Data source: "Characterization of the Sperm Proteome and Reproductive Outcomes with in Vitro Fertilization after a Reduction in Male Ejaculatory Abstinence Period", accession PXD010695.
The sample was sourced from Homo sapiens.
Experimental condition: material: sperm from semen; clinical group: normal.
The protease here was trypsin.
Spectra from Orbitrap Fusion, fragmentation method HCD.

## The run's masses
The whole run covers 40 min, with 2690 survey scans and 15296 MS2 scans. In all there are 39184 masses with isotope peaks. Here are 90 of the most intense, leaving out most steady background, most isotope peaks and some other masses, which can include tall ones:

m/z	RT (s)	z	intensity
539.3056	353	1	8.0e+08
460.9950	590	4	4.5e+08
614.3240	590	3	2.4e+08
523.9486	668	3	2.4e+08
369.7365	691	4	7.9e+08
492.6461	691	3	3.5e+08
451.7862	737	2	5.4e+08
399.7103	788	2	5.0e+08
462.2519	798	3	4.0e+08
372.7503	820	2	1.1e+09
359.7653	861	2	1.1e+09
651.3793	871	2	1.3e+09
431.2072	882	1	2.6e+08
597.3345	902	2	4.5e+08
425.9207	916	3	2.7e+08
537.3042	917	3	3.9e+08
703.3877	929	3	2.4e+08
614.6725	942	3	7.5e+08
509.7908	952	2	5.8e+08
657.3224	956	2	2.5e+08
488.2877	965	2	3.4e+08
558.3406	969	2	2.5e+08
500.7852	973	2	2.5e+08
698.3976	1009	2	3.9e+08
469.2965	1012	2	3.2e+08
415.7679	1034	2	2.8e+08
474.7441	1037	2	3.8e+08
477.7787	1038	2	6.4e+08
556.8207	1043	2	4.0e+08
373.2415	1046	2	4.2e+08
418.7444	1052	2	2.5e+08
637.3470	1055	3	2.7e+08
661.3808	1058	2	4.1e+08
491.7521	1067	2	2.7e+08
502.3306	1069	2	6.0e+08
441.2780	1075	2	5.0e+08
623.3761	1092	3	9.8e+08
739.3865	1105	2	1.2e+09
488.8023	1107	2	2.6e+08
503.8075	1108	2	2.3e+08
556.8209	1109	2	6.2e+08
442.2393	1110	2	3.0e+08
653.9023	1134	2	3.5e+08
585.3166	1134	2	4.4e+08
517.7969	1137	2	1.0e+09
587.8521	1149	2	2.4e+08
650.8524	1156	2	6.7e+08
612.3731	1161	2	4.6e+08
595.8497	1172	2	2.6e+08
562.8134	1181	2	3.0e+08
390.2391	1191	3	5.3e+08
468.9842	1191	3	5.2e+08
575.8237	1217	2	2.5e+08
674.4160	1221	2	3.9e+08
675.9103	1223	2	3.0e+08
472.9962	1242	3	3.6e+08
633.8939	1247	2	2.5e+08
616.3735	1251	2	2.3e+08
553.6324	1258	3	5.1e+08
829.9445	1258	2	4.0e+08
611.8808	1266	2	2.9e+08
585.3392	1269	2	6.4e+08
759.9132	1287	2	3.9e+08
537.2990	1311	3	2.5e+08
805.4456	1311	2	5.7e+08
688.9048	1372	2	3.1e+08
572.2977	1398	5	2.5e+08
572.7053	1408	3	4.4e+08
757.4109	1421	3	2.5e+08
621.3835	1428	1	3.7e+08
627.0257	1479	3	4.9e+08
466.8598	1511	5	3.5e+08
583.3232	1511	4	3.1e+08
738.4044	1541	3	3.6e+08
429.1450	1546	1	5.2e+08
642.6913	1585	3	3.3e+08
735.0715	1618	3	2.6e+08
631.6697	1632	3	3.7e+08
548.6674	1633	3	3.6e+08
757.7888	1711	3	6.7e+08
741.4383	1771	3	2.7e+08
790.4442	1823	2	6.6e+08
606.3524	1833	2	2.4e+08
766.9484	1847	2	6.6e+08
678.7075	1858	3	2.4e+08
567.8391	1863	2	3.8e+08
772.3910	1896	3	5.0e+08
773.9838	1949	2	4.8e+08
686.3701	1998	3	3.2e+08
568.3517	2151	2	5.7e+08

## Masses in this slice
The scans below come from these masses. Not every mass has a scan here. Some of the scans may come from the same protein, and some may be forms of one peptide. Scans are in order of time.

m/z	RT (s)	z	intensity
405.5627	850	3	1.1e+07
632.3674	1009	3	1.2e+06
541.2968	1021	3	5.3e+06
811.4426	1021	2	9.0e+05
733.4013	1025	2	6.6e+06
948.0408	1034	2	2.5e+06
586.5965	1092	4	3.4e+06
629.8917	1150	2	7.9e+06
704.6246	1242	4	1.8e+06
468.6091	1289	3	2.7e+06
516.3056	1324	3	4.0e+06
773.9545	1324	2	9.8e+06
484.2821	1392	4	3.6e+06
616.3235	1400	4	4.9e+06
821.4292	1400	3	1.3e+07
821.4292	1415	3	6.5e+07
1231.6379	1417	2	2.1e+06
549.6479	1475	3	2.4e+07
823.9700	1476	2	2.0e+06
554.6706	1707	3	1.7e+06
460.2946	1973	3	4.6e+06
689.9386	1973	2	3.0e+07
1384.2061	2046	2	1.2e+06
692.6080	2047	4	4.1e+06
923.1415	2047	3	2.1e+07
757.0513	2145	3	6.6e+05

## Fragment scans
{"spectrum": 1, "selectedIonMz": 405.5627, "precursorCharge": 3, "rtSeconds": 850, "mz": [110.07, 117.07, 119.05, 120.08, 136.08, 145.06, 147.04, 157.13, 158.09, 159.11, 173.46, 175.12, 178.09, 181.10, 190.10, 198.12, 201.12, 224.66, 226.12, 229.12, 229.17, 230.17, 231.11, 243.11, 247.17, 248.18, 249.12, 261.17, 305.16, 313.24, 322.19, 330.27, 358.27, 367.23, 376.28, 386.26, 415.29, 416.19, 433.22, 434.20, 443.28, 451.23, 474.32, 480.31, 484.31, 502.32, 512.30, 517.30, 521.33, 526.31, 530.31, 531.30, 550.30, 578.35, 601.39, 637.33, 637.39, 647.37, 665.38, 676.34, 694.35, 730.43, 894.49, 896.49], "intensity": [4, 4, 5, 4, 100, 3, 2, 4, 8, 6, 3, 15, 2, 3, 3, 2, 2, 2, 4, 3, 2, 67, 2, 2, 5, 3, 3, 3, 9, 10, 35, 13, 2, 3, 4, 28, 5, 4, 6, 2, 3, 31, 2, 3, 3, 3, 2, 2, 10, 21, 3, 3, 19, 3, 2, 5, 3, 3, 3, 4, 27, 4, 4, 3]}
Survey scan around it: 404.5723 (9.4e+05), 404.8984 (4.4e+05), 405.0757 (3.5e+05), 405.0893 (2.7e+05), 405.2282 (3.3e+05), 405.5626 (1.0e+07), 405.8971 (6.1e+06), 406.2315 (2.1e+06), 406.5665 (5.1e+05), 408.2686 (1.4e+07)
Labelled peaks: 175.12 -> y1, 322.19 -> y2, 451.23 -> y3, 226.12 -> y3²⁺, 550.30 -> y4, 637.33 -> y5, 694.35 -> y6, 526.31 -> y7²⁺, 521.33 -> b2, 261.17 -> b2²⁺, 578.35 -> b3, 665.38 -> b4, 158.09 -> y1-NH3, 305.16 -> y2-NH3, 433.22 -> y3-H2O, 434.20 -> y3-NH3, 676.34 -> y6-H2O, 517.30 -> y7-H2O²⁺, 647.37 -> b4-H2O, 637.39 -> a4, 117.07 -> internal GS-CO, 145.06 -> internal GS, 201.12 -> internal VE-CO, 229.12 -> internal VE, 415.29 -> internal K(+229.16)G, 484.31 -> internal K(+229.16)GS-H2O, 502.32 -> internal K(+229.16)GS, 601.39 -> internal K(+229.16)GSV, 120.08 -> imm. F, 136.08 -> imm. Y, 230.17 -> intact tag
ID: YK(+229.16)GSVEFR (confident, 99%)
From: Glyceraldehyde-3-phosphate dehydrogenase, testis-specific (GAPDHS, O14556)

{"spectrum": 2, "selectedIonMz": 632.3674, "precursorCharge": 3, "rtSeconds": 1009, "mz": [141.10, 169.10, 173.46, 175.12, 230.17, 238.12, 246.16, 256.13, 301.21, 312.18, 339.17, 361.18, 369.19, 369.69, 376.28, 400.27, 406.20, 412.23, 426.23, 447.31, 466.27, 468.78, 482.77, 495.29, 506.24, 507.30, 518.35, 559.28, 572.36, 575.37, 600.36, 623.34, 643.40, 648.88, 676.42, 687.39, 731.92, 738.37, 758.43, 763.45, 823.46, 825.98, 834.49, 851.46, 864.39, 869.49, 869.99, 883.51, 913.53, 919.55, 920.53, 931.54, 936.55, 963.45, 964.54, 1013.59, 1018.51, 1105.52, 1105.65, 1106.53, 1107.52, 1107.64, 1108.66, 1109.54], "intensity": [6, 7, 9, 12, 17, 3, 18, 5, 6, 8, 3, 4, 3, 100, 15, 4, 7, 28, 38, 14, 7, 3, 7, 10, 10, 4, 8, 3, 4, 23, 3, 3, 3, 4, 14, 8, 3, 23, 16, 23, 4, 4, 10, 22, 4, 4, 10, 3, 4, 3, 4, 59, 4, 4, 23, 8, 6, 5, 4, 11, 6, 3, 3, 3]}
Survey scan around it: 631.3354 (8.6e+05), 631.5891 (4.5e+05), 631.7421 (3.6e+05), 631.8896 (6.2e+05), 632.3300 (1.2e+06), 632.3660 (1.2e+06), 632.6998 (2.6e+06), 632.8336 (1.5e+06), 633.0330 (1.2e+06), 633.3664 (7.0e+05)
Labelled peaks: 376.28 -> y1, 447.31 -> y2, 518.35 -> y3, 575.37 -> y4, 676.42 -> y5, 763.45 -> y6, 834.49 -> y7, 931.54 -> y8, 466.27 -> y8²⁺, 495.29 -> b3, 623.34 -> b4, 312.18 -> b4²⁺, 738.37 -> b5, 369.69 -> b5²⁺, 851.46 -> b6, 426.23 -> b6²⁺, 964.54 -> b7, 482.77 -> b7²⁺, 913.53 -> y8-H2O, 361.18 -> b5-NH3²⁺, 823.46 -> a6, 936.55 -> a7, 141.10 -> internal PA-CO, 169.10 -> internal PA, 238.12 -> internal PAS-H2O, 256.13 -> internal PAS, 230.17 -> intact tag
ID: (+229.16)-GAHQN(+0.98)IIPASTGAAK(+229.16) (fairly confident, 90%)
From: Glyceraldehyde-3-phosphate dehydrogenase, testis-specific (GAPDHS, O14556)

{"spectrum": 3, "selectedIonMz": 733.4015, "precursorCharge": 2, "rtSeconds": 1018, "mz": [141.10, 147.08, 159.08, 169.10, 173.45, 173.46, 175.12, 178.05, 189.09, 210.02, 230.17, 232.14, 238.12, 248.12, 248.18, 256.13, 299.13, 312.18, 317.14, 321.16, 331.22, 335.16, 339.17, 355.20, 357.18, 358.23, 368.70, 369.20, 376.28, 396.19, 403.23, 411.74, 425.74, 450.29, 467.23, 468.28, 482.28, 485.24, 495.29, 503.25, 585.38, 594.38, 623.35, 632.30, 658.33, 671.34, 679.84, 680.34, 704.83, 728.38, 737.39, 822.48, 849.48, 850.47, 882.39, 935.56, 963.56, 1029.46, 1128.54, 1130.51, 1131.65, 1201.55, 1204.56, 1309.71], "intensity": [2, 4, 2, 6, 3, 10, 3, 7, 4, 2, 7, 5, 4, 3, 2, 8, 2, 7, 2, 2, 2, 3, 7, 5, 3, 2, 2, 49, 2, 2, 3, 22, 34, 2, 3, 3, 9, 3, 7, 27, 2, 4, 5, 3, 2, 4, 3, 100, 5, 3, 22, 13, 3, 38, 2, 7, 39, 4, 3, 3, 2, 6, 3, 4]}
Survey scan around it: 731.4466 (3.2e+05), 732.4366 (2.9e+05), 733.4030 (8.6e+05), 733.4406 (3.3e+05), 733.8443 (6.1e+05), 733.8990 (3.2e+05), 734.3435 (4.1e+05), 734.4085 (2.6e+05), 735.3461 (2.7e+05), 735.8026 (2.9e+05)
Labelled peaks: 147.08 -> y2, 248.12 -> y3, 335.16 -> y4, 503.25 -> y6, 358.23 -> b2, 495.29 -> b3, 623.35 -> b4, 737.39 -> b5, 850.47 -> b6, 425.74 -> b6²⁺, 963.56 -> b7, 482.28 -> b7²⁺, 1131.65 -> b9, 317.14 -> y4-H2O, 485.24 -> y6-H2O, 822.48 -> a6, 935.56 -> a7, 238.12 -> internal PAS-H2O, 256.13 -> internal PAS, 357.18 -> internal PAST, 230.17 -> intact tag
ID: (+229.16)-GAHQNIIPASTGA (confident, 99%)
From: Glyceraldehyde-3-phosphate dehydrogenase, testis-specific (GAPDHS, O14556)

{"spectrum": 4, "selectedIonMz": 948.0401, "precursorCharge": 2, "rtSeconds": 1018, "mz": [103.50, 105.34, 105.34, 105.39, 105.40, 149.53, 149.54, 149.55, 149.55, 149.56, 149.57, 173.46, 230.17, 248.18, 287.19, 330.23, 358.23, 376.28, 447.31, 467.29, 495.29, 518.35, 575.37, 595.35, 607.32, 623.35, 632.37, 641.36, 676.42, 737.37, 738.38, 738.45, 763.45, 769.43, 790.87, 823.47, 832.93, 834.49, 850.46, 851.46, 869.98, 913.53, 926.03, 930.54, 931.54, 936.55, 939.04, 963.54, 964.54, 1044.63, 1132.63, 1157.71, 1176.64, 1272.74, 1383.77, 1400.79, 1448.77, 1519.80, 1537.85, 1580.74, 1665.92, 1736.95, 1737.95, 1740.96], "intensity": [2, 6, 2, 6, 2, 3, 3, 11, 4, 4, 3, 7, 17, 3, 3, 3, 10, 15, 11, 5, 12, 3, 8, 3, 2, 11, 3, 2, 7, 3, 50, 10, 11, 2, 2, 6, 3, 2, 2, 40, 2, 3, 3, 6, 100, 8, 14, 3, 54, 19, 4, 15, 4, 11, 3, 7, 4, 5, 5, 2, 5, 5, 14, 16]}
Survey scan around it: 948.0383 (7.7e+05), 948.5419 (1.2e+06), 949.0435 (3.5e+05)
Same neutral mass as scan 2, at another charge and at about the same time. Shared peaks include scan 2's y1, y2, y3, y4, y5, y6, y7 and y8.
Labelled peaks: 376.28 -> y1, 447.31 -> y2, 518.35 -> y3, 575.37 -> y4, 676.42 -> y5, 763.45 -> y6, 834.49 -> y7, 931.54 -> y8, 1044.63 -> y9, 1157.71 -> y10, 1272.74 -> y11, 1400.79 -> y12, 1537.85 -> y13, 769.43 -> y13²⁺, 287.19 -> b1, 358.23 -> b2, 495.29 -> b3, 623.35 -> b4, 738.38 -> b5, 851.46 -> b6, 964.54 -> b7, 1132.63 -> b9, 1448.77 -> b13, 1519.80 -> b14, 913.53 -> y8-H2O, 1383.77 -> y12-NH3, 330.23 -> a2, 467.29 -> a3, 595.35 -> a4, 823.47 -> a6, 936.55 -> a7, 939.04 -> parent-H2O²⁺, 230.17 -> intact tag
ID: (+229.16)-GAHQN(+0.98)IIPASTGAAK(+229.16) (confident, 99%)
From: Glyceraldehyde-3-phosphate dehydrogenase, testis-specific (GAPDHS, O14556)

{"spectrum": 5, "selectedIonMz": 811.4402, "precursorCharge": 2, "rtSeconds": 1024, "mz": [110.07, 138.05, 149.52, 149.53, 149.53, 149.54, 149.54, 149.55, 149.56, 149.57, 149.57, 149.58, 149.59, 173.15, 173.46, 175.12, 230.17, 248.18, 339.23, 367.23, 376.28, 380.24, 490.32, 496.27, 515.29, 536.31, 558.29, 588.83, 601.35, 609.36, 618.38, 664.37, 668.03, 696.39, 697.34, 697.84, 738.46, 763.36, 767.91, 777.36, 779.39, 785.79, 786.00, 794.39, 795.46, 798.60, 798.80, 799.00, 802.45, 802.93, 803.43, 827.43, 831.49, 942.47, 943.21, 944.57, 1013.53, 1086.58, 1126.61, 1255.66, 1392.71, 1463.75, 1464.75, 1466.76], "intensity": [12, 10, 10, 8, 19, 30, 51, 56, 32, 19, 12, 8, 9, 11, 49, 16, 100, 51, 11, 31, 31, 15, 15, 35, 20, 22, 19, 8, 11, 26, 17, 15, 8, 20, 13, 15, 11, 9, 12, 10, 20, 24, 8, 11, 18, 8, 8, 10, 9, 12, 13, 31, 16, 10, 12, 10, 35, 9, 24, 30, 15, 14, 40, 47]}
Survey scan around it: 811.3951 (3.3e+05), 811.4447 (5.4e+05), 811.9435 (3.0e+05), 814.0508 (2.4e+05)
Labelled peaks: 376.28 -> y1, 536.31 -> y2, 664.37 -> y3, 827.43 -> y4, 1013.53 -> y6, 1126.61 -> y7, 1255.66 -> y8, 367.23 -> b1, 496.27 -> b2, 609.36 -> b3, 696.39 -> b4, 795.46 -> b5, 1086.58 -> b7, 339.23 -> a1, 802.45 -> parent-H2O²⁺, 802.93 -> parent-NH3²⁺, 110.07 -> imm. H, 230.17 -> intact tag, 803.43 -> parent-NH3²⁺+i
ID: (+229.16)-HEISVYQC(+57.02)K(+229.16) (confident, 99%)
From: Glyceraldehyde-3-phosphate dehydrogenase, testis-specific (GAPDHS, O14556)

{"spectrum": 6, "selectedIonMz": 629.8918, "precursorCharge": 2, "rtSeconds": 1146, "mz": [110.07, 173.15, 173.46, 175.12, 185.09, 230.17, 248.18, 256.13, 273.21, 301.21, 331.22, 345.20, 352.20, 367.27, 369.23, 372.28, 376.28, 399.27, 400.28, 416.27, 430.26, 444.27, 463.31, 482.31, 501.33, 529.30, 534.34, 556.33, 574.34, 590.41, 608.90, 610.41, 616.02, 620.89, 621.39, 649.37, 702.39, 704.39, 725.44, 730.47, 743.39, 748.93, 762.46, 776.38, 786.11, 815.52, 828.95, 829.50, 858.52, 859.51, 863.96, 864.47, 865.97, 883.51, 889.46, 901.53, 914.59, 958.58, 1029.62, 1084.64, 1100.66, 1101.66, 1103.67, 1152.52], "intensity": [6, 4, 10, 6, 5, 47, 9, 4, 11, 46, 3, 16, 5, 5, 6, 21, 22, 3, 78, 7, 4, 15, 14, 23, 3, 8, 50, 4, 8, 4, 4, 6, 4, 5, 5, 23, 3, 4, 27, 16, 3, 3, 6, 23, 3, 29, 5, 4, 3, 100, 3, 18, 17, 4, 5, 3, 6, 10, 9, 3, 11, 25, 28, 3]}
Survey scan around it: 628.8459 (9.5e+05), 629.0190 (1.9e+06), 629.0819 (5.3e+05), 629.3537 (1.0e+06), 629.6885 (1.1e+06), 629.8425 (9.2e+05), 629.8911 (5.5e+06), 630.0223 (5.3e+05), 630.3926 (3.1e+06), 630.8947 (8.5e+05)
Labelled peaks: 376.28 -> y1, 590.41 -> y3, 815.52 -> y5, 914.59 -> y6, 345.20 -> b1, 444.27 -> b2, 883.51 -> b6, 416.27 -> a2, 620.89 -> parent-H2O²⁺, 230.17 -> intact tag, 621.39 -> parent-H2O²⁺+i
ID: (+229.16)-DVPQTLK(+229.16) (tentative, 40%)
From: TBC1 domain family member 21 (TBC1D21, Q8IYX1), if the peptide is right

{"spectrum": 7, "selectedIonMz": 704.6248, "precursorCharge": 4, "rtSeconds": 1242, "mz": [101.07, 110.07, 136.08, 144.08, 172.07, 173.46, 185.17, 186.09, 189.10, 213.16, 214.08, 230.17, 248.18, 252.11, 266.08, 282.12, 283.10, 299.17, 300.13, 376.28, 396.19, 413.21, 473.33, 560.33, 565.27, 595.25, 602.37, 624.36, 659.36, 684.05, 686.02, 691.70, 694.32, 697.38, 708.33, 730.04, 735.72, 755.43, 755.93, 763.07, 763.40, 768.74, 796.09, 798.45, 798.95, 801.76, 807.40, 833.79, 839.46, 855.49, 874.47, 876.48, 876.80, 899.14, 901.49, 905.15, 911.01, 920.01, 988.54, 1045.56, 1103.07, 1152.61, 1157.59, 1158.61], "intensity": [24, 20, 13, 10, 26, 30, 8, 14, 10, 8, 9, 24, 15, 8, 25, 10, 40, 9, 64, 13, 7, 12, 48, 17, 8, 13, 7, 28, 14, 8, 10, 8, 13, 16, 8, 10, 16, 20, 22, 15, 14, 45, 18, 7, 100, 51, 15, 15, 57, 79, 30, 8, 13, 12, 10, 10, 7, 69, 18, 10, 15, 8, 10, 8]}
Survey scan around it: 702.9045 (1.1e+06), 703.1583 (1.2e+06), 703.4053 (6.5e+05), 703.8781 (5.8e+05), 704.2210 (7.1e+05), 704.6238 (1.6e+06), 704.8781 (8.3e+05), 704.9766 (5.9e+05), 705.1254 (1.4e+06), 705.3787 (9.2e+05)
Labelled peaks: 376.28 -> y1, 473.33 -> y2, 602.37 -> y3, 560.33 -> y5²⁺, 624.36 -> y6²⁺, 755.43 -> y8²⁺, 798.95 -> y9²⁺, 855.49 -> y10²⁺, 920.01 -> y11²⁺, 988.54 -> y12²⁺, 659.36 -> y12³⁺, 1045.56 -> y13²⁺, 697.38 -> y13³⁺, 1103.07 -> y14²⁺, 735.72 -> y14³⁺, 1152.61 -> y15²⁺, 768.74 -> y15³⁺, 801.76 -> y16³⁺, 839.46 -> y17³⁺, 172.07 -> b2, 300.13 -> b3, 413.21 -> b4, 911.01 -> y11-H2O²⁺, 282.12 -> b3-H2O, 283.10 -> b3-NH3, 396.19 -> b4-NH3, 144.08 -> a2, 185.17 -> internal LV-CO, 186.09 -> internal GQ, 213.16 -> internal LV, 252.11 -> internal NH, 299.17 -> internal GQL, 101.07 -> imm. Q, 110.07 -> imm. H, 136.08 -> imm. Y, 230.17 -> intact tag, 755.93 -> y8²⁺+i
ID: NGQLVVDNHEISVYQC(+57.02)K(+229.16)EPK(+229.16) (confident, 99%)
From: Glyceraldehyde-3-phosphate dehydrogenase, testis-specific (GAPDHS, O14556)

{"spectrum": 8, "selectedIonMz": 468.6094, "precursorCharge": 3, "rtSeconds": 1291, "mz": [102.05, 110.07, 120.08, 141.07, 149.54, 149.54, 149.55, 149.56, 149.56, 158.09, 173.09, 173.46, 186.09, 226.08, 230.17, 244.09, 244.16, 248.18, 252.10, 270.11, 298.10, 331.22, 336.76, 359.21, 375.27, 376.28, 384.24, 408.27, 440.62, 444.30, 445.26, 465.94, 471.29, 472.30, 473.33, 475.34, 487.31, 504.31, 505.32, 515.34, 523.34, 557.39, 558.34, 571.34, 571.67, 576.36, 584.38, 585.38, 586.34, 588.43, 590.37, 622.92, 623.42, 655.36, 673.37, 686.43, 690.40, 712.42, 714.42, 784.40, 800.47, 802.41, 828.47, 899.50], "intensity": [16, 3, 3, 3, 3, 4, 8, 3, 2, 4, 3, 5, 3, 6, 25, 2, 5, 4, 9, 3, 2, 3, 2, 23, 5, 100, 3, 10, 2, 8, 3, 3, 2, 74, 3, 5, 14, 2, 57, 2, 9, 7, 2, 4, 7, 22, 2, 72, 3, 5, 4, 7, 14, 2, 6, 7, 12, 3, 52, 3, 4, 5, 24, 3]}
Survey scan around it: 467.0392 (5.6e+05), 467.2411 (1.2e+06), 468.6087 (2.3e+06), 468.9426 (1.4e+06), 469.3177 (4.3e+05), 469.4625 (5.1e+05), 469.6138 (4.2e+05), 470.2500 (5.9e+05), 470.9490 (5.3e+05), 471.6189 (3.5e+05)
Labelled peaks: 376.28 -> y1, 505.32 -> y2, 576.36 -> y3, 690.40 -> y4, 359.21 -> b1, 472.30 -> b2, 585.38 -> b3, 714.42 -> b4, 828.47 -> b5, 899.50 -> b6, 487.31 -> y2-H2O, 244.16 -> y2-H2O²⁺, 558.34 -> y3-H2O, 673.37 -> y4-NH3, 802.41 -> y5-NH3, 331.22 -> a1, 444.30 -> a2, 557.39 -> a3, 686.43 -> a4, 800.47 -> a5, 158.09 -> internal NA-CO, 186.09 -> internal NA, 226.08 -> internal EN-H2O, 244.09 -> internal EN, 102.05 -> imm. E, 230.17 -> intact tag
ID: (+229.16)-ELLENAEK(+229.16) (tentative, 50%); else (+229.16)-EIIENAEK(+229.16) (tentative, 50%)
These differ only by I and L, which have the same mass.
From: Glypican-4 (GPC4, O75487) (or a close relative)

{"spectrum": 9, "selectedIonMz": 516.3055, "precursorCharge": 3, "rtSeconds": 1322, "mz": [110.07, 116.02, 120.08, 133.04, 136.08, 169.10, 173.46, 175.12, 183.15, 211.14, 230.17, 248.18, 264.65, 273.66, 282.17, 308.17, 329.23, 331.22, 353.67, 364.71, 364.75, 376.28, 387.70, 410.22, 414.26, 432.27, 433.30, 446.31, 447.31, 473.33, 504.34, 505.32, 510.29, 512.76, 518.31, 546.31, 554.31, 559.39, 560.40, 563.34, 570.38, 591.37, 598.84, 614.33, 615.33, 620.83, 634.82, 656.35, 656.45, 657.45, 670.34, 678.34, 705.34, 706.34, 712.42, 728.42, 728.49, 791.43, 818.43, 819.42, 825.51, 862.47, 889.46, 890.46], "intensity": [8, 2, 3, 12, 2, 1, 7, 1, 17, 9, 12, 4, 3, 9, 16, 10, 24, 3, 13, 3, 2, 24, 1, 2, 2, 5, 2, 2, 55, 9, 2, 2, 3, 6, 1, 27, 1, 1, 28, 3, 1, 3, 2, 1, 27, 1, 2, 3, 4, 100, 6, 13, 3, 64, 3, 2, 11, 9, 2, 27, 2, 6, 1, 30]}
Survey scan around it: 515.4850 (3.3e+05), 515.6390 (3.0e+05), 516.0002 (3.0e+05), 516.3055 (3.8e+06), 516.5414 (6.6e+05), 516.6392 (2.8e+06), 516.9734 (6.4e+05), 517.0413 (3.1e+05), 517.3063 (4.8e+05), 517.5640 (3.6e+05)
Labelled peaks: 376.28 -> y1, 447.31 -> y2, 560.40 -> y3, 657.45 -> y4, 329.23 -> y4²⁺, 728.49 -> y5, 364.75 -> y5²⁺, 331.22 -> b1, 432.27 -> b2, 546.31 -> b3, 706.34 -> b4, 819.42 -> b5, 890.46 -> b6, 414.26 -> b2-H2O, 518.31 -> a3, 678.34 -> a4, 791.43 -> a5, 862.47 -> a6, 169.10 -> internal AP, 183.15 -> internal PL-CO, 211.14 -> internal PL, 133.04 -> imm. C(cam), 230.17 -> intact tag
ID: (+229.16)-TTNC(+57.02)LAPLAK(+229.16) (confident, 99%)
From: Glyceraldehyde-3-phosphate dehydrogenase, testis-specific (GAPDHS, O14556) (or a close relative)

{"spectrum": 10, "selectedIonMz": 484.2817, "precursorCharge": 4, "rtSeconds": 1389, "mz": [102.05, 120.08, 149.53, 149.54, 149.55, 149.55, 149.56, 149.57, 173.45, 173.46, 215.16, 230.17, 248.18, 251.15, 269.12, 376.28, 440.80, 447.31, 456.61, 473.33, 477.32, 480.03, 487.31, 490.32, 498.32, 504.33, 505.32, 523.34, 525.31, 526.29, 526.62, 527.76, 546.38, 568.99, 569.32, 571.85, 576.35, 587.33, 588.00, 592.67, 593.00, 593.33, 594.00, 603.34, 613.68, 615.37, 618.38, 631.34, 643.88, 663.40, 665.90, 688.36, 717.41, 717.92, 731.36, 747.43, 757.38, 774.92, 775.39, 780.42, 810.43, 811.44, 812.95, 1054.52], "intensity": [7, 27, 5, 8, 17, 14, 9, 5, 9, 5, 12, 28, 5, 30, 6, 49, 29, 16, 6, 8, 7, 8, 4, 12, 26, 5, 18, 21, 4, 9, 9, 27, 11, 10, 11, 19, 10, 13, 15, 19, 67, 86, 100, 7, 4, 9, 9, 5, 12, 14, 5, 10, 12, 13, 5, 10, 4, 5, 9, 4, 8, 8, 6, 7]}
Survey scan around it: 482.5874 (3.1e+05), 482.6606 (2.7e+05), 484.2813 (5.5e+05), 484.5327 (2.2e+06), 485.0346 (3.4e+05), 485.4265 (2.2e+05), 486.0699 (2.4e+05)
Labelled peaks: 376.28 -> y1, 523.34 -> y2, 440.80 -> y3²⁺, 498.32 -> y4²⁺, 571.85 -> y5²⁺, 615.37 -> y6²⁺, 643.88 -> y7²⁺, 717.41 -> y8²⁺, 774.92 -> y9²⁺, 251.15 -> b2²⁺, 1054.52 -> b7, 527.76 -> b7²⁺, 631.34 -> b3-NH3, 688.36 -> b4-NH3, 775.39 -> b5-NH3, 480.03 -> parent-NH3⁴⁺, 120.08 -> imm. F, 230.17 -> intact tag, 717.92 -> y8²⁺+i
ID: (+229.16)-RDFGSFDK(+229.16)FK(+229.16) (confident, 99%)
From: Superoxide dismutase [Mn], mitochondrial (SOD2, P04179)

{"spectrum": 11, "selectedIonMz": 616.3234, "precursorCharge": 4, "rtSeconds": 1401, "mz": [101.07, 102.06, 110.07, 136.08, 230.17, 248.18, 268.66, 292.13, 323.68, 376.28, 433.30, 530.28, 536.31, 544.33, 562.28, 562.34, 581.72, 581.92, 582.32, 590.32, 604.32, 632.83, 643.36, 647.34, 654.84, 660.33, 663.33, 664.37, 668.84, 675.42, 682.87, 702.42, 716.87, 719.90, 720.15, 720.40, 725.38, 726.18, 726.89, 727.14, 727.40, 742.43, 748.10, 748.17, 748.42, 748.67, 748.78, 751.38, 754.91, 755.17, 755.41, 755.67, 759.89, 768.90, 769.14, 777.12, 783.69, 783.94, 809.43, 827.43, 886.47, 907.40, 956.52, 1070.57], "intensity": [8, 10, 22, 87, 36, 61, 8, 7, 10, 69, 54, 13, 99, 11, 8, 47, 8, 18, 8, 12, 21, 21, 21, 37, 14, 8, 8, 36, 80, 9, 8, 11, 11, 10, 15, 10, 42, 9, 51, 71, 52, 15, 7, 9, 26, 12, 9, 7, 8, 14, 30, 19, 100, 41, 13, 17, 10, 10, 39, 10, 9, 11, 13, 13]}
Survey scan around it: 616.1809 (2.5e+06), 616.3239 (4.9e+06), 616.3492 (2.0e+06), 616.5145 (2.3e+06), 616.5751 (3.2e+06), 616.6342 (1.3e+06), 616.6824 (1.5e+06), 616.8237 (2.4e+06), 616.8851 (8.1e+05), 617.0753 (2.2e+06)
Against scan 5, the neutral mass is about 840.40 Da heavier. Shared peaks include that scan's y1, y2, y3 and y4.
Labelled peaks: 376.28 -> y1, 536.31 -> y2, 268.66 -> y2²⁺, 664.37 -> y3, 827.43 -> y4, 530.28 -> b3, 643.36 -> b4, 742.43 -> b5, 956.52 -> b7, 1070.57 -> b8, 604.32 -> b9²⁺, 668.84 -> b10²⁺, 725.38 -> b11²⁺, 768.90 -> b12²⁺, 647.34 -> y3-NH3, 660.33 -> b10-NH3²⁺, 716.87 -> b11-NH3²⁺, 759.89 -> b12-H2O²⁺, 809.43 -> b13-H2O²⁺, 292.13 -> internal YQ, 101.07 -> imm. Q, 102.06 -> imm. E, 110.07 -> imm. H, 136.08 -> imm. Y, 230.17 -> intact tag
ID: (+229.16)-N(+0.98)GQLVVDNHEISVYQC(+57.02)K(+229.16) (fairly confident, 95%)
From: Glyceraldehyde-3-phosphate dehydrogenase, testis-specific (GAPDHS, O14556)

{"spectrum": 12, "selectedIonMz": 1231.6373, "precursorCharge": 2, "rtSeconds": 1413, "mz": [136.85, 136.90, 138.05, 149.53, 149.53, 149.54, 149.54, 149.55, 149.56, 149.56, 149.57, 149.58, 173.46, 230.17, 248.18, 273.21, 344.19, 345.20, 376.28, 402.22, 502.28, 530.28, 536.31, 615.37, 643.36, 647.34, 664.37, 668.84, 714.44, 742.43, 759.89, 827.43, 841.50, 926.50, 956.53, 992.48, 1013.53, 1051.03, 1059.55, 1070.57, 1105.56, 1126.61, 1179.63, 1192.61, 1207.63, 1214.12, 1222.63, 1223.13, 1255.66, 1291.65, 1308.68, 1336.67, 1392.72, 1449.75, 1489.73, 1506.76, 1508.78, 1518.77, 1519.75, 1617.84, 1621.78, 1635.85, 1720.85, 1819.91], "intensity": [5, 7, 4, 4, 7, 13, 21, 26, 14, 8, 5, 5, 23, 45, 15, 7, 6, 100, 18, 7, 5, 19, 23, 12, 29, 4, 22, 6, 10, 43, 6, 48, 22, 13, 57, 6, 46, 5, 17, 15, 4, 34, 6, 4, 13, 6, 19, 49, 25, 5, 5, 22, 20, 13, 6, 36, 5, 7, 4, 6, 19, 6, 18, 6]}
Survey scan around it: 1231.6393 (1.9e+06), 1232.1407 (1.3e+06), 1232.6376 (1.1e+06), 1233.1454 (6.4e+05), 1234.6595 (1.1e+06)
The same neutral mass as scan 11, at another charge and at about the same time. Shared peaks include that scan's b5, b7, b8, b10²⁺, y1, y2, y3 and y4.
Labelled peaks: 376.28 -> y1, 536.31 -> y2, 664.37 -> y3, 827.43 -> y4, 926.50 -> y5, 1013.53 -> y6, 1126.61 -> y7, 1255.66 -> y8, 1392.72 -> y9, 1506.76 -> y10, 1621.78 -> y11, 1720.85 -> y12, 1819.91 -> y13, 1059.55 -> y16²⁺, 345.20 -> b1, 402.22 -> b2, 530.28 -> b3, 643.36 -> b4, 742.43 -> b5, 841.50 -> b6, 956.53 -> b7, 1070.57 -> b8, 1207.63 -> b9, 1336.67 -> b10, 668.84 -> b10²⁺, 1449.75 -> b11, 1635.85 -> b13, 647.34 -> y3-NH3, 1489.73 -> y10-NH3, 1051.03 -> y16-NH3²⁺, 1518.77 -> b12-H2O, 1519.75 -> b12-NH3, 759.89 -> b12-H2O²⁺, 1617.84 -> b13-H2O, 502.28 -> a3, 615.37 -> a4, 714.44 -> a5, 1179.63 -> a9, 1308.68 -> a10, 1222.63 -> parent-H2O²⁺, 1223.13 -> parent-NH3²⁺, 230.17 -> intact tag
ID: (+229.16)-N(+0.98)GQLVVDNHEISVYQC(+57.02)K(+229.16) (confident, 99%)
From: Glyceraldehyde-3-phosphate dehydrogenase, testis-specific (GAPDHS, O14556)

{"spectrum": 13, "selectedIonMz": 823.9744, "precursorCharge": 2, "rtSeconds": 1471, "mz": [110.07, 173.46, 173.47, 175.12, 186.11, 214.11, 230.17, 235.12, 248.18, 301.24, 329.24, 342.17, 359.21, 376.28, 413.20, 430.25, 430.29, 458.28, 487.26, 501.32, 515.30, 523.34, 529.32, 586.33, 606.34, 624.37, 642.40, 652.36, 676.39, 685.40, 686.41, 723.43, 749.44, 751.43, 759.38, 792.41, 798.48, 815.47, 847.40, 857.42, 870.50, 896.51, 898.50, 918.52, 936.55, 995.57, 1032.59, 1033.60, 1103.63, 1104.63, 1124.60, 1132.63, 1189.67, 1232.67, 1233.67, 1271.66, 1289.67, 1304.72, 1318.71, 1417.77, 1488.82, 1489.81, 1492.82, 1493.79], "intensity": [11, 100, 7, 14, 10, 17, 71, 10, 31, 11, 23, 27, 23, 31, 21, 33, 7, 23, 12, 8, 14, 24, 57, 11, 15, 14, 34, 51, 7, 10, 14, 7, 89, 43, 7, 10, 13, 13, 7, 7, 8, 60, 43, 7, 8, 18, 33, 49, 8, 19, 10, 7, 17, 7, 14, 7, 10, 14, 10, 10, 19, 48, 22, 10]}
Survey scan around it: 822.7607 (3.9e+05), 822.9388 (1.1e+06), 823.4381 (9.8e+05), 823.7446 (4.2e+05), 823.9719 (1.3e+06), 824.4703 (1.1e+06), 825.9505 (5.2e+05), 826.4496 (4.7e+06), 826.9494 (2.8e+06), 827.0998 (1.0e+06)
Labelled peaks: 376.28 -> y1, 523.34 -> y2, 749.44 -> y4, 896.51 -> y5, 995.57 -> y6, 1132.63 -> y7, 1189.67 -> y8, 1318.71 -> y9, 329.24 -> b1, 458.28 -> b2, 515.30 -> b3, 652.36 -> b4, 751.43 -> b5, 898.50 -> b6, 1124.60 -> b8, 1271.66 -> b9, 586.33 -> y8-H2O²⁺, 301.24 -> a1, 430.29 -> a2, 624.37 -> a4, 723.43 -> a5, 870.50 -> a6, 110.07 -> imm. H, 230.17 -> intact tag
ID: (+229.16)-VEGHVFPEFK(+229.16) (fairly confident, 90%)
From: Hepatocyte growth factor-regulated tyrosine kinase substrate (HGS, O14964)

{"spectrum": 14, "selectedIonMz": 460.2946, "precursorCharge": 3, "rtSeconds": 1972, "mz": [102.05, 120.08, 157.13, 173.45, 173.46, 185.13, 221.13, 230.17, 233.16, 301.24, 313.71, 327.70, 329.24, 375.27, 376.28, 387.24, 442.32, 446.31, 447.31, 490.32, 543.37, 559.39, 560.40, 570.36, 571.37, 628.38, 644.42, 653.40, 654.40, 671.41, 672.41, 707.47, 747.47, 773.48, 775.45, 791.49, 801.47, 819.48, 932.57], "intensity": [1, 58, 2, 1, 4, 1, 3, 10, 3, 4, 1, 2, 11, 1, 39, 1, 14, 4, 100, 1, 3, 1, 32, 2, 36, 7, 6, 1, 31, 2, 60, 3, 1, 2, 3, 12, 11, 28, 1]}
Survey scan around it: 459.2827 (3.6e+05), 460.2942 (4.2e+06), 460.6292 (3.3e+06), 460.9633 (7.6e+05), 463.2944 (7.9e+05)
Labelled peaks: 376.28 -> y1, 447.31 -> y2, 560.40 -> y3, 707.47 -> y4, 329.24 -> b1, 442.32 -> b2, 571.37 -> b3, 672.41 -> b4, 819.48 -> b5, 932.57 -> b6, 791.49 -> y5-NH3, 654.40 -> b4-H2O, 801.47 -> b5-H2O, 301.24 -> a1, 543.37 -> a3, 644.42 -> a4, 157.13 -> internal LA-CO, 185.13 -> internal LA, 102.05 -> imm. E, 120.08 -> imm. F, 230.17 -> intact tag
ID: (+229.16)-VLETFLAK(+229.16) (confident, 99%)
From: E3 ubiquitin/ISG15 ligase TRIM25 (TRIM25, Q14258)

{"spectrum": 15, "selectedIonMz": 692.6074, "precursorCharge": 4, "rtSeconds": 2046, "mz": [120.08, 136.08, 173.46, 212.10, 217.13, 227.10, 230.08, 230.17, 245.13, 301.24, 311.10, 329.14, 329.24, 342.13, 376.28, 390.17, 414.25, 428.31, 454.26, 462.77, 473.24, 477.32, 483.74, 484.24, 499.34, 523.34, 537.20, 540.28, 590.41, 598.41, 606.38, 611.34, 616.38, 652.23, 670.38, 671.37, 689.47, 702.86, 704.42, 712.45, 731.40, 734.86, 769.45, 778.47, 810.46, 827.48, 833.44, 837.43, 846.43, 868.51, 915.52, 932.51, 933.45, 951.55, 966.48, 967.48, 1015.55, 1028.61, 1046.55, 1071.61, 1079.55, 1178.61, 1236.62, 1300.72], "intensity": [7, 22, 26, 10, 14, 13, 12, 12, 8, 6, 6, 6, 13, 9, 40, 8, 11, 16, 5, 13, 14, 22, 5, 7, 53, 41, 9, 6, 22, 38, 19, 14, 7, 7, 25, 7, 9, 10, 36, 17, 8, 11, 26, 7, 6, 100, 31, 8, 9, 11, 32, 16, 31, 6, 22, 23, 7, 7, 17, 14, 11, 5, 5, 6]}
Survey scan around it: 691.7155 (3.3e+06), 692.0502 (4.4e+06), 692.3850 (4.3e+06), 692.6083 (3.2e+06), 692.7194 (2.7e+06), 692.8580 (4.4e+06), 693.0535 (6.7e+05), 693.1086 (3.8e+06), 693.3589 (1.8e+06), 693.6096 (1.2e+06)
Labelled peaks: 376.28 -> y1, 523.34 -> y2, 670.38 -> y3, 833.44 -> y4, 932.51 -> y5, 1079.55 -> y6, 734.86 -> y9²⁺, 329.24 -> b1, 428.31 -> b2, 499.34 -> b3, 598.41 -> b4, 712.45 -> b5, 827.48 -> b6, 1071.61 -> b8, 606.38 -> y3-CH4SO, 769.45 -> y4-CH4SO, 868.51 -> y5-CH4SO, 1015.55 -> y6-CH4SO, 1178.61 -> y7-CH4SO, 702.86 -> y9-CH4SO²⁺, 810.46 -> b6-NH3, 301.24 -> a1, 217.13 -> internal PF-CO, 227.10 -> internal PE, 230.08 -> internal ND, 245.13 -> internal PF, 311.10 -> internal YM(+15.99), 329.14 -> internal VND, 342.13 -> internal DPE, 390.17 -> internal PEY, 473.24 -> internal DPFI, 537.20 -> internal PEYM(+15.99), 120.08 -> imm. F, 136.08 -> imm. Y, 230.17 -> intact tag
ID: (+229.16)-VVAVNDPFIDPEYM(+15.99)VYM(+15.99)FK(+229.16) (confident, 99%)
From: Glyceraldehyde-3-phosphate dehydrogenase, testis-specific (GAPDHS, O14556)
Probable co-eluting peptide: (+229.16)-AFYPEEISSMVLTK(+229.16), charge 3, m/z 691.72; its peaks: 477.32 -> y2, 590.41 -> y3, 611.34 -> b3, 689.47 -> y4, 837.43 -> b5, 966.48 -> b6

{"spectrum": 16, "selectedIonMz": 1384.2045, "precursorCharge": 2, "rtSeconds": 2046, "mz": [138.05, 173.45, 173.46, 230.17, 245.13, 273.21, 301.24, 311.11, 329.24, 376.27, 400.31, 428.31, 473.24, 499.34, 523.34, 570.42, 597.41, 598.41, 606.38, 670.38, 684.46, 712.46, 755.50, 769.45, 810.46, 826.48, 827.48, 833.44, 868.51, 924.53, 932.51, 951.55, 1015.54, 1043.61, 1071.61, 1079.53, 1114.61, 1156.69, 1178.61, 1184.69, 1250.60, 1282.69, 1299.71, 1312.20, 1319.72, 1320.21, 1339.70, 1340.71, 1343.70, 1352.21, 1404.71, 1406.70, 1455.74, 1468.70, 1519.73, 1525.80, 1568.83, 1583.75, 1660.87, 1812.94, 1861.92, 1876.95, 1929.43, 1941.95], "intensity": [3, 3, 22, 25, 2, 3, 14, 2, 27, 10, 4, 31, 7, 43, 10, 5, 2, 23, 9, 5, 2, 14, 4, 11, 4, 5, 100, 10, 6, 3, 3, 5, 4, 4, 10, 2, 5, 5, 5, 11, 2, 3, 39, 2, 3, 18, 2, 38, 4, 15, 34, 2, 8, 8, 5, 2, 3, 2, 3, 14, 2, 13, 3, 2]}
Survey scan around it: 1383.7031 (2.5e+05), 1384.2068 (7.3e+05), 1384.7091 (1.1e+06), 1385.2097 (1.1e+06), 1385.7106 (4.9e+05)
The same neutral mass as scan 15, at another charge and at about the same time. Shared peaks include that scan's b6, b8, y1, y2, y3, y4, y5 and y6.
Labelled peaks: 376.27 -> y1, 523.34 -> y2, 670.38 -> y3, 833.44 -> y4, 932.51 -> y5, 1079.53 -> y6, 1468.70 -> y9, 1583.75 -> y10, 329.24 -> b1, 428.31 -> b2, 499.34 -> b3, 598.41 -> b4, 712.46 -> b5, 827.48 -> b6, 924.53 -> b7, 1071.61 -> b8, 1184.69 -> b9, 1299.71 -> b10, 1525.80 -> b12, 606.38 -> y3-CH4SO, 769.45 -> y4-CH4SO, 868.51 -> y5-CH4SO, 1178.61 -> y7-CH4SO, 1404.71 -> y9-CH4SO, 1519.73 -> y10-CH4SO, 1876.95 -> y13-CH4SO, 810.46 -> b6-NH3, 1282.69 -> b10-NH3, 301.24 -> a1, 400.31 -> a2, 570.42 -> a4, 684.46 -> a5, 1043.61 -> a8, 1156.69 -> a9, 1352.21 -> parent-CH4SO²⁺, 245.13 -> internal PF, 311.11 -> internal YM(+15.99), 473.24 -> internal DPFI, 230.17 -> intact tag
ID: (+229.16)-VVAVNDPFIDPEYM(+15.99)VYM(+15.99)FK(+229.16) (confident, 99%)
From: Glyceraldehyde-3-phosphate dehydrogenase, testis-specific (GAPDHS, O14556)

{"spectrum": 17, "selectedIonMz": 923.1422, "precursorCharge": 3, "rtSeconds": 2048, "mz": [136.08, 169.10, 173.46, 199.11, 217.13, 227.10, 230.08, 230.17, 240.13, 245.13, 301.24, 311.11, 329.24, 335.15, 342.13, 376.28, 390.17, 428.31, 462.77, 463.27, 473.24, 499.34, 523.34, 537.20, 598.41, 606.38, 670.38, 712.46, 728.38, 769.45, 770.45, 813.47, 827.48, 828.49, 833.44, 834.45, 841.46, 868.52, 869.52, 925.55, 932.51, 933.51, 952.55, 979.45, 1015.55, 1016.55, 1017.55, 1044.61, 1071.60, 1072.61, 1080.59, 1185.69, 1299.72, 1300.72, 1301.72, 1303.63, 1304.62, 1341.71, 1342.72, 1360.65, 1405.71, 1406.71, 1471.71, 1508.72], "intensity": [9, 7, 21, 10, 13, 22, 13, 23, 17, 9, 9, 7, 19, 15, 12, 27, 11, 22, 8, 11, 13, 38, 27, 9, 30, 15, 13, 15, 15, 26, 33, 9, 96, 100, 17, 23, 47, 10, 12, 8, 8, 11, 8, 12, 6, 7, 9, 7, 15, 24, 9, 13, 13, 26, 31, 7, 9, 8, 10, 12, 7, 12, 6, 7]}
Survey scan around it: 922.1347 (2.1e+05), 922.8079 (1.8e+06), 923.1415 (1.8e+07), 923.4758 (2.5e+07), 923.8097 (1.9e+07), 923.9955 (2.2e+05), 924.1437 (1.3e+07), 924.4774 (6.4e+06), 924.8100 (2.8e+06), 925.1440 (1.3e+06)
Same neutral mass as scan 15, in a different charge state and at about the same time. Recurring here: that scan's b5, b6, b8, y1, y2, y3, y4 and y5.
Labelled peaks: 376.28 -> y1, 523.34 -> y2, 670.38 -> y3, 833.44 -> y4, 932.51 -> y5, 329.24 -> b1, 428.31 -> b2, 499.34 -> b3, 598.41 -> b4, 712.46 -> b5, 827.48 -> b6, 1071.60 -> b8, 1299.72 -> b10, 606.38 -> y3-CH4SO, 769.45 -> y4-CH4SO, 868.52 -> y5-CH4SO, 1015.55 -> y6-CH4SO, 301.24 -> a1, 342.13 -> internal DPE, 390.17 -> internal PEY, 473.24 -> internal DPFI, 537.20 -> internal PEYM(+15.99), 136.08 -> imm. Y, 230.17 -> intact tag, 828.49 -> b6+i, 1016.55 -> y6-CH4SO+i
ID: (+229.16)-VVAVNDPFIDPEYM(+15.99)VYM(+15.99)FK(+229.16) (confident, 99%)
From: Glyceraldehyde-3-phosphate dehydrogenase, testis-specific (GAPDHS, O14556)

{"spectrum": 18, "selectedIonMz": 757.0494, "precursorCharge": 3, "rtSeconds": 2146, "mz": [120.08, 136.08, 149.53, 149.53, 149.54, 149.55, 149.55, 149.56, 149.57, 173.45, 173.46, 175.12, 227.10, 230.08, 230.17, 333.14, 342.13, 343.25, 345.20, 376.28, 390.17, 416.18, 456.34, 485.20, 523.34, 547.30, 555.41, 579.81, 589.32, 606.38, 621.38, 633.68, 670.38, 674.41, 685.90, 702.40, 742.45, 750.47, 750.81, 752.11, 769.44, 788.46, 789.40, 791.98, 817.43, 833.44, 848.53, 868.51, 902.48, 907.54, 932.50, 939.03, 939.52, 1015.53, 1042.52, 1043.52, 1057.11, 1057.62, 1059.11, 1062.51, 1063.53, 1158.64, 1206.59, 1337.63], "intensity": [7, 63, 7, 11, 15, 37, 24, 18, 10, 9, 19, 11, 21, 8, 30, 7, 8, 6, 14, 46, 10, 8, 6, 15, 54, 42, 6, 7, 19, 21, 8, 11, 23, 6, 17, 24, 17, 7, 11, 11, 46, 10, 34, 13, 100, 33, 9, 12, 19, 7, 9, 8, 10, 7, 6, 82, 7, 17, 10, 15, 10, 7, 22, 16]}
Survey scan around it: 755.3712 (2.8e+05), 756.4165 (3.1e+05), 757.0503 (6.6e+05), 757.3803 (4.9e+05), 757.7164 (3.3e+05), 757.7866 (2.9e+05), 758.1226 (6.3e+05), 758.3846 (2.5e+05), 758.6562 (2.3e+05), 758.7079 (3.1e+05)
Against scan 16, the neutral mass is about 498.27 Da lighter. Shared peaks include scan 16's y1, y2, y3, y4 and y5.
Labelled peaks: 376.28 -> y1, 523.34 -> y2, 670.38 -> y3, 833.44 -> y4, 932.50 -> y5, 345.20 -> b1, 589.32 -> b3, 702.40 -> b4, 817.43 -> b5, 1043.52 -> b7, 1206.59 -> b8, 1337.63 -> b9, 606.38 -> y3-CH4SO, 769.44 -> y4-CH4SO, 868.51 -> y5-CH4SO, 674.41 -> a4, 1015.53 -> a7, 227.10 -> internal PE, 342.13 -> internal DPE, 390.17 -> internal PEY, 120.08 -> imm. F, 136.08 -> imm. Y, 230.17 -> intact tag
ID: (+229.16)-DPFIDPEYMVYM(+15.99)FK(+229.16) (confident, 99%)
From: Glyceraldehyde-3-phosphate dehydrogenase, testis-specific (GAPDHS, O14556)

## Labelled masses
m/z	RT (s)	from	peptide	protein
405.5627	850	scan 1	YK(+229.16)GSVEFR	GAPDHS
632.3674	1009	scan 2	(+229.16)-GAHQN(+0.98)IIPASTGAAK(+229.16)	GAPDHS
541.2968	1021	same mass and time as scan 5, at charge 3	(+229.16)-HEISVYQC(+57.02)K(+229.16)	GAPDHS
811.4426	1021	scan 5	(+229.16)-HEISVYQC(+57.02)K(+229.16)	GAPDHS
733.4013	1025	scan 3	(+229.16)-GAHQNIIPASTGA	GAPDHS
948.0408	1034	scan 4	(+229.16)-GAHQN(+0.98)IIPASTGAAK(+229.16)	GAPDHS
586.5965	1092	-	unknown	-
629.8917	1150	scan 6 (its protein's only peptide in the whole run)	(+229.16)-DVPQTLK(+229.16) (only a guess)	TBC1D21, if the peptide is right (rests on one peptide)
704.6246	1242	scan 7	NGQLVVDNHEISVYQC(+57.02)K(+229.16)EPK(+229.16)	GAPDHS
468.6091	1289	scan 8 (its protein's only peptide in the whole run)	(+229.16)-ELLENAEK(+229.16) (I or L uncertain)	GPC4 (or a close relative) (rests on one peptide)
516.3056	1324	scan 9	(+229.16)-TTNC(+57.02)LAPLAK(+229.16)	GAPDHS (or a close relative)
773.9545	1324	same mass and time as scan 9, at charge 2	(+229.16)-TTNC(+57.02)LAPLAK(+229.16)	GAPDHS (or a close relative)
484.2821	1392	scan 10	(+229.16)-RDFGSFDK(+229.16)FK(+229.16)	SOD2
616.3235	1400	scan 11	(+229.16)-N(+0.98)GQLVVDNHEISVYQC(+57.02)K(+229.16)	GAPDHS
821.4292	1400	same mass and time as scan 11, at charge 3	(+229.16)-N(+0.98)GQLVVDNHEISVYQC(+57.02)K(+229.16)	GAPDHS
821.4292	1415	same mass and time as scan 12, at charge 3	(+229.16)-N(+0.98)GQLVVDNHEISVYQC(+57.02)K(+229.16)	GAPDHS
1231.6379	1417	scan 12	(+229.16)-N(+0.98)GQLVVDNHEISVYQC(+57.02)K(+229.16)	GAPDHS
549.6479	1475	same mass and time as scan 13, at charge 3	(+229.16)-VEGHVFPEFK(+229.16)	HGS
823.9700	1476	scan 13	(+229.16)-VEGHVFPEFK(+229.16)	HGS
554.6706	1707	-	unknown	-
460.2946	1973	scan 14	(+229.16)-VLETFLAK(+229.16)	TRIM25
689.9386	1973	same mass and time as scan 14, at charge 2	(+229.16)-VLETFLAK(+229.16)	TRIM25
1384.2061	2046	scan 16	(+229.16)-VVAVNDPFIDPEYM(+15.99)VYM(+15.99)FK(+229.16)	GAPDHS
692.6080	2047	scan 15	(+229.16)-VVAVNDPFIDPEYM(+15.99)VYM(+15.99)FK(+229.16)	GAPDHS
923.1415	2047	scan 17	(+229.16)-VVAVNDPFIDPEYM(+15.99)VYM(+15.99)FK(+229.16)	GAPDHS
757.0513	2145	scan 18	(+229.16)-DPFIDPEYMVYM(+15.99)FK(+229.16)	GAPDHS

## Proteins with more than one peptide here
- Scans 1, 2, 3, 4, 5, 7, 9, 11, 12, 15, 16, 17 and 18: 9 peptides of Glyceraldehyde-3-phosphate dehydrogenase, testis-specific (GAPDHS, O14556). These scans cover residues 101-119, 127-154, 225-234 and 273-287 of its 408 residues. 1 of the peptides could also come from a close relative.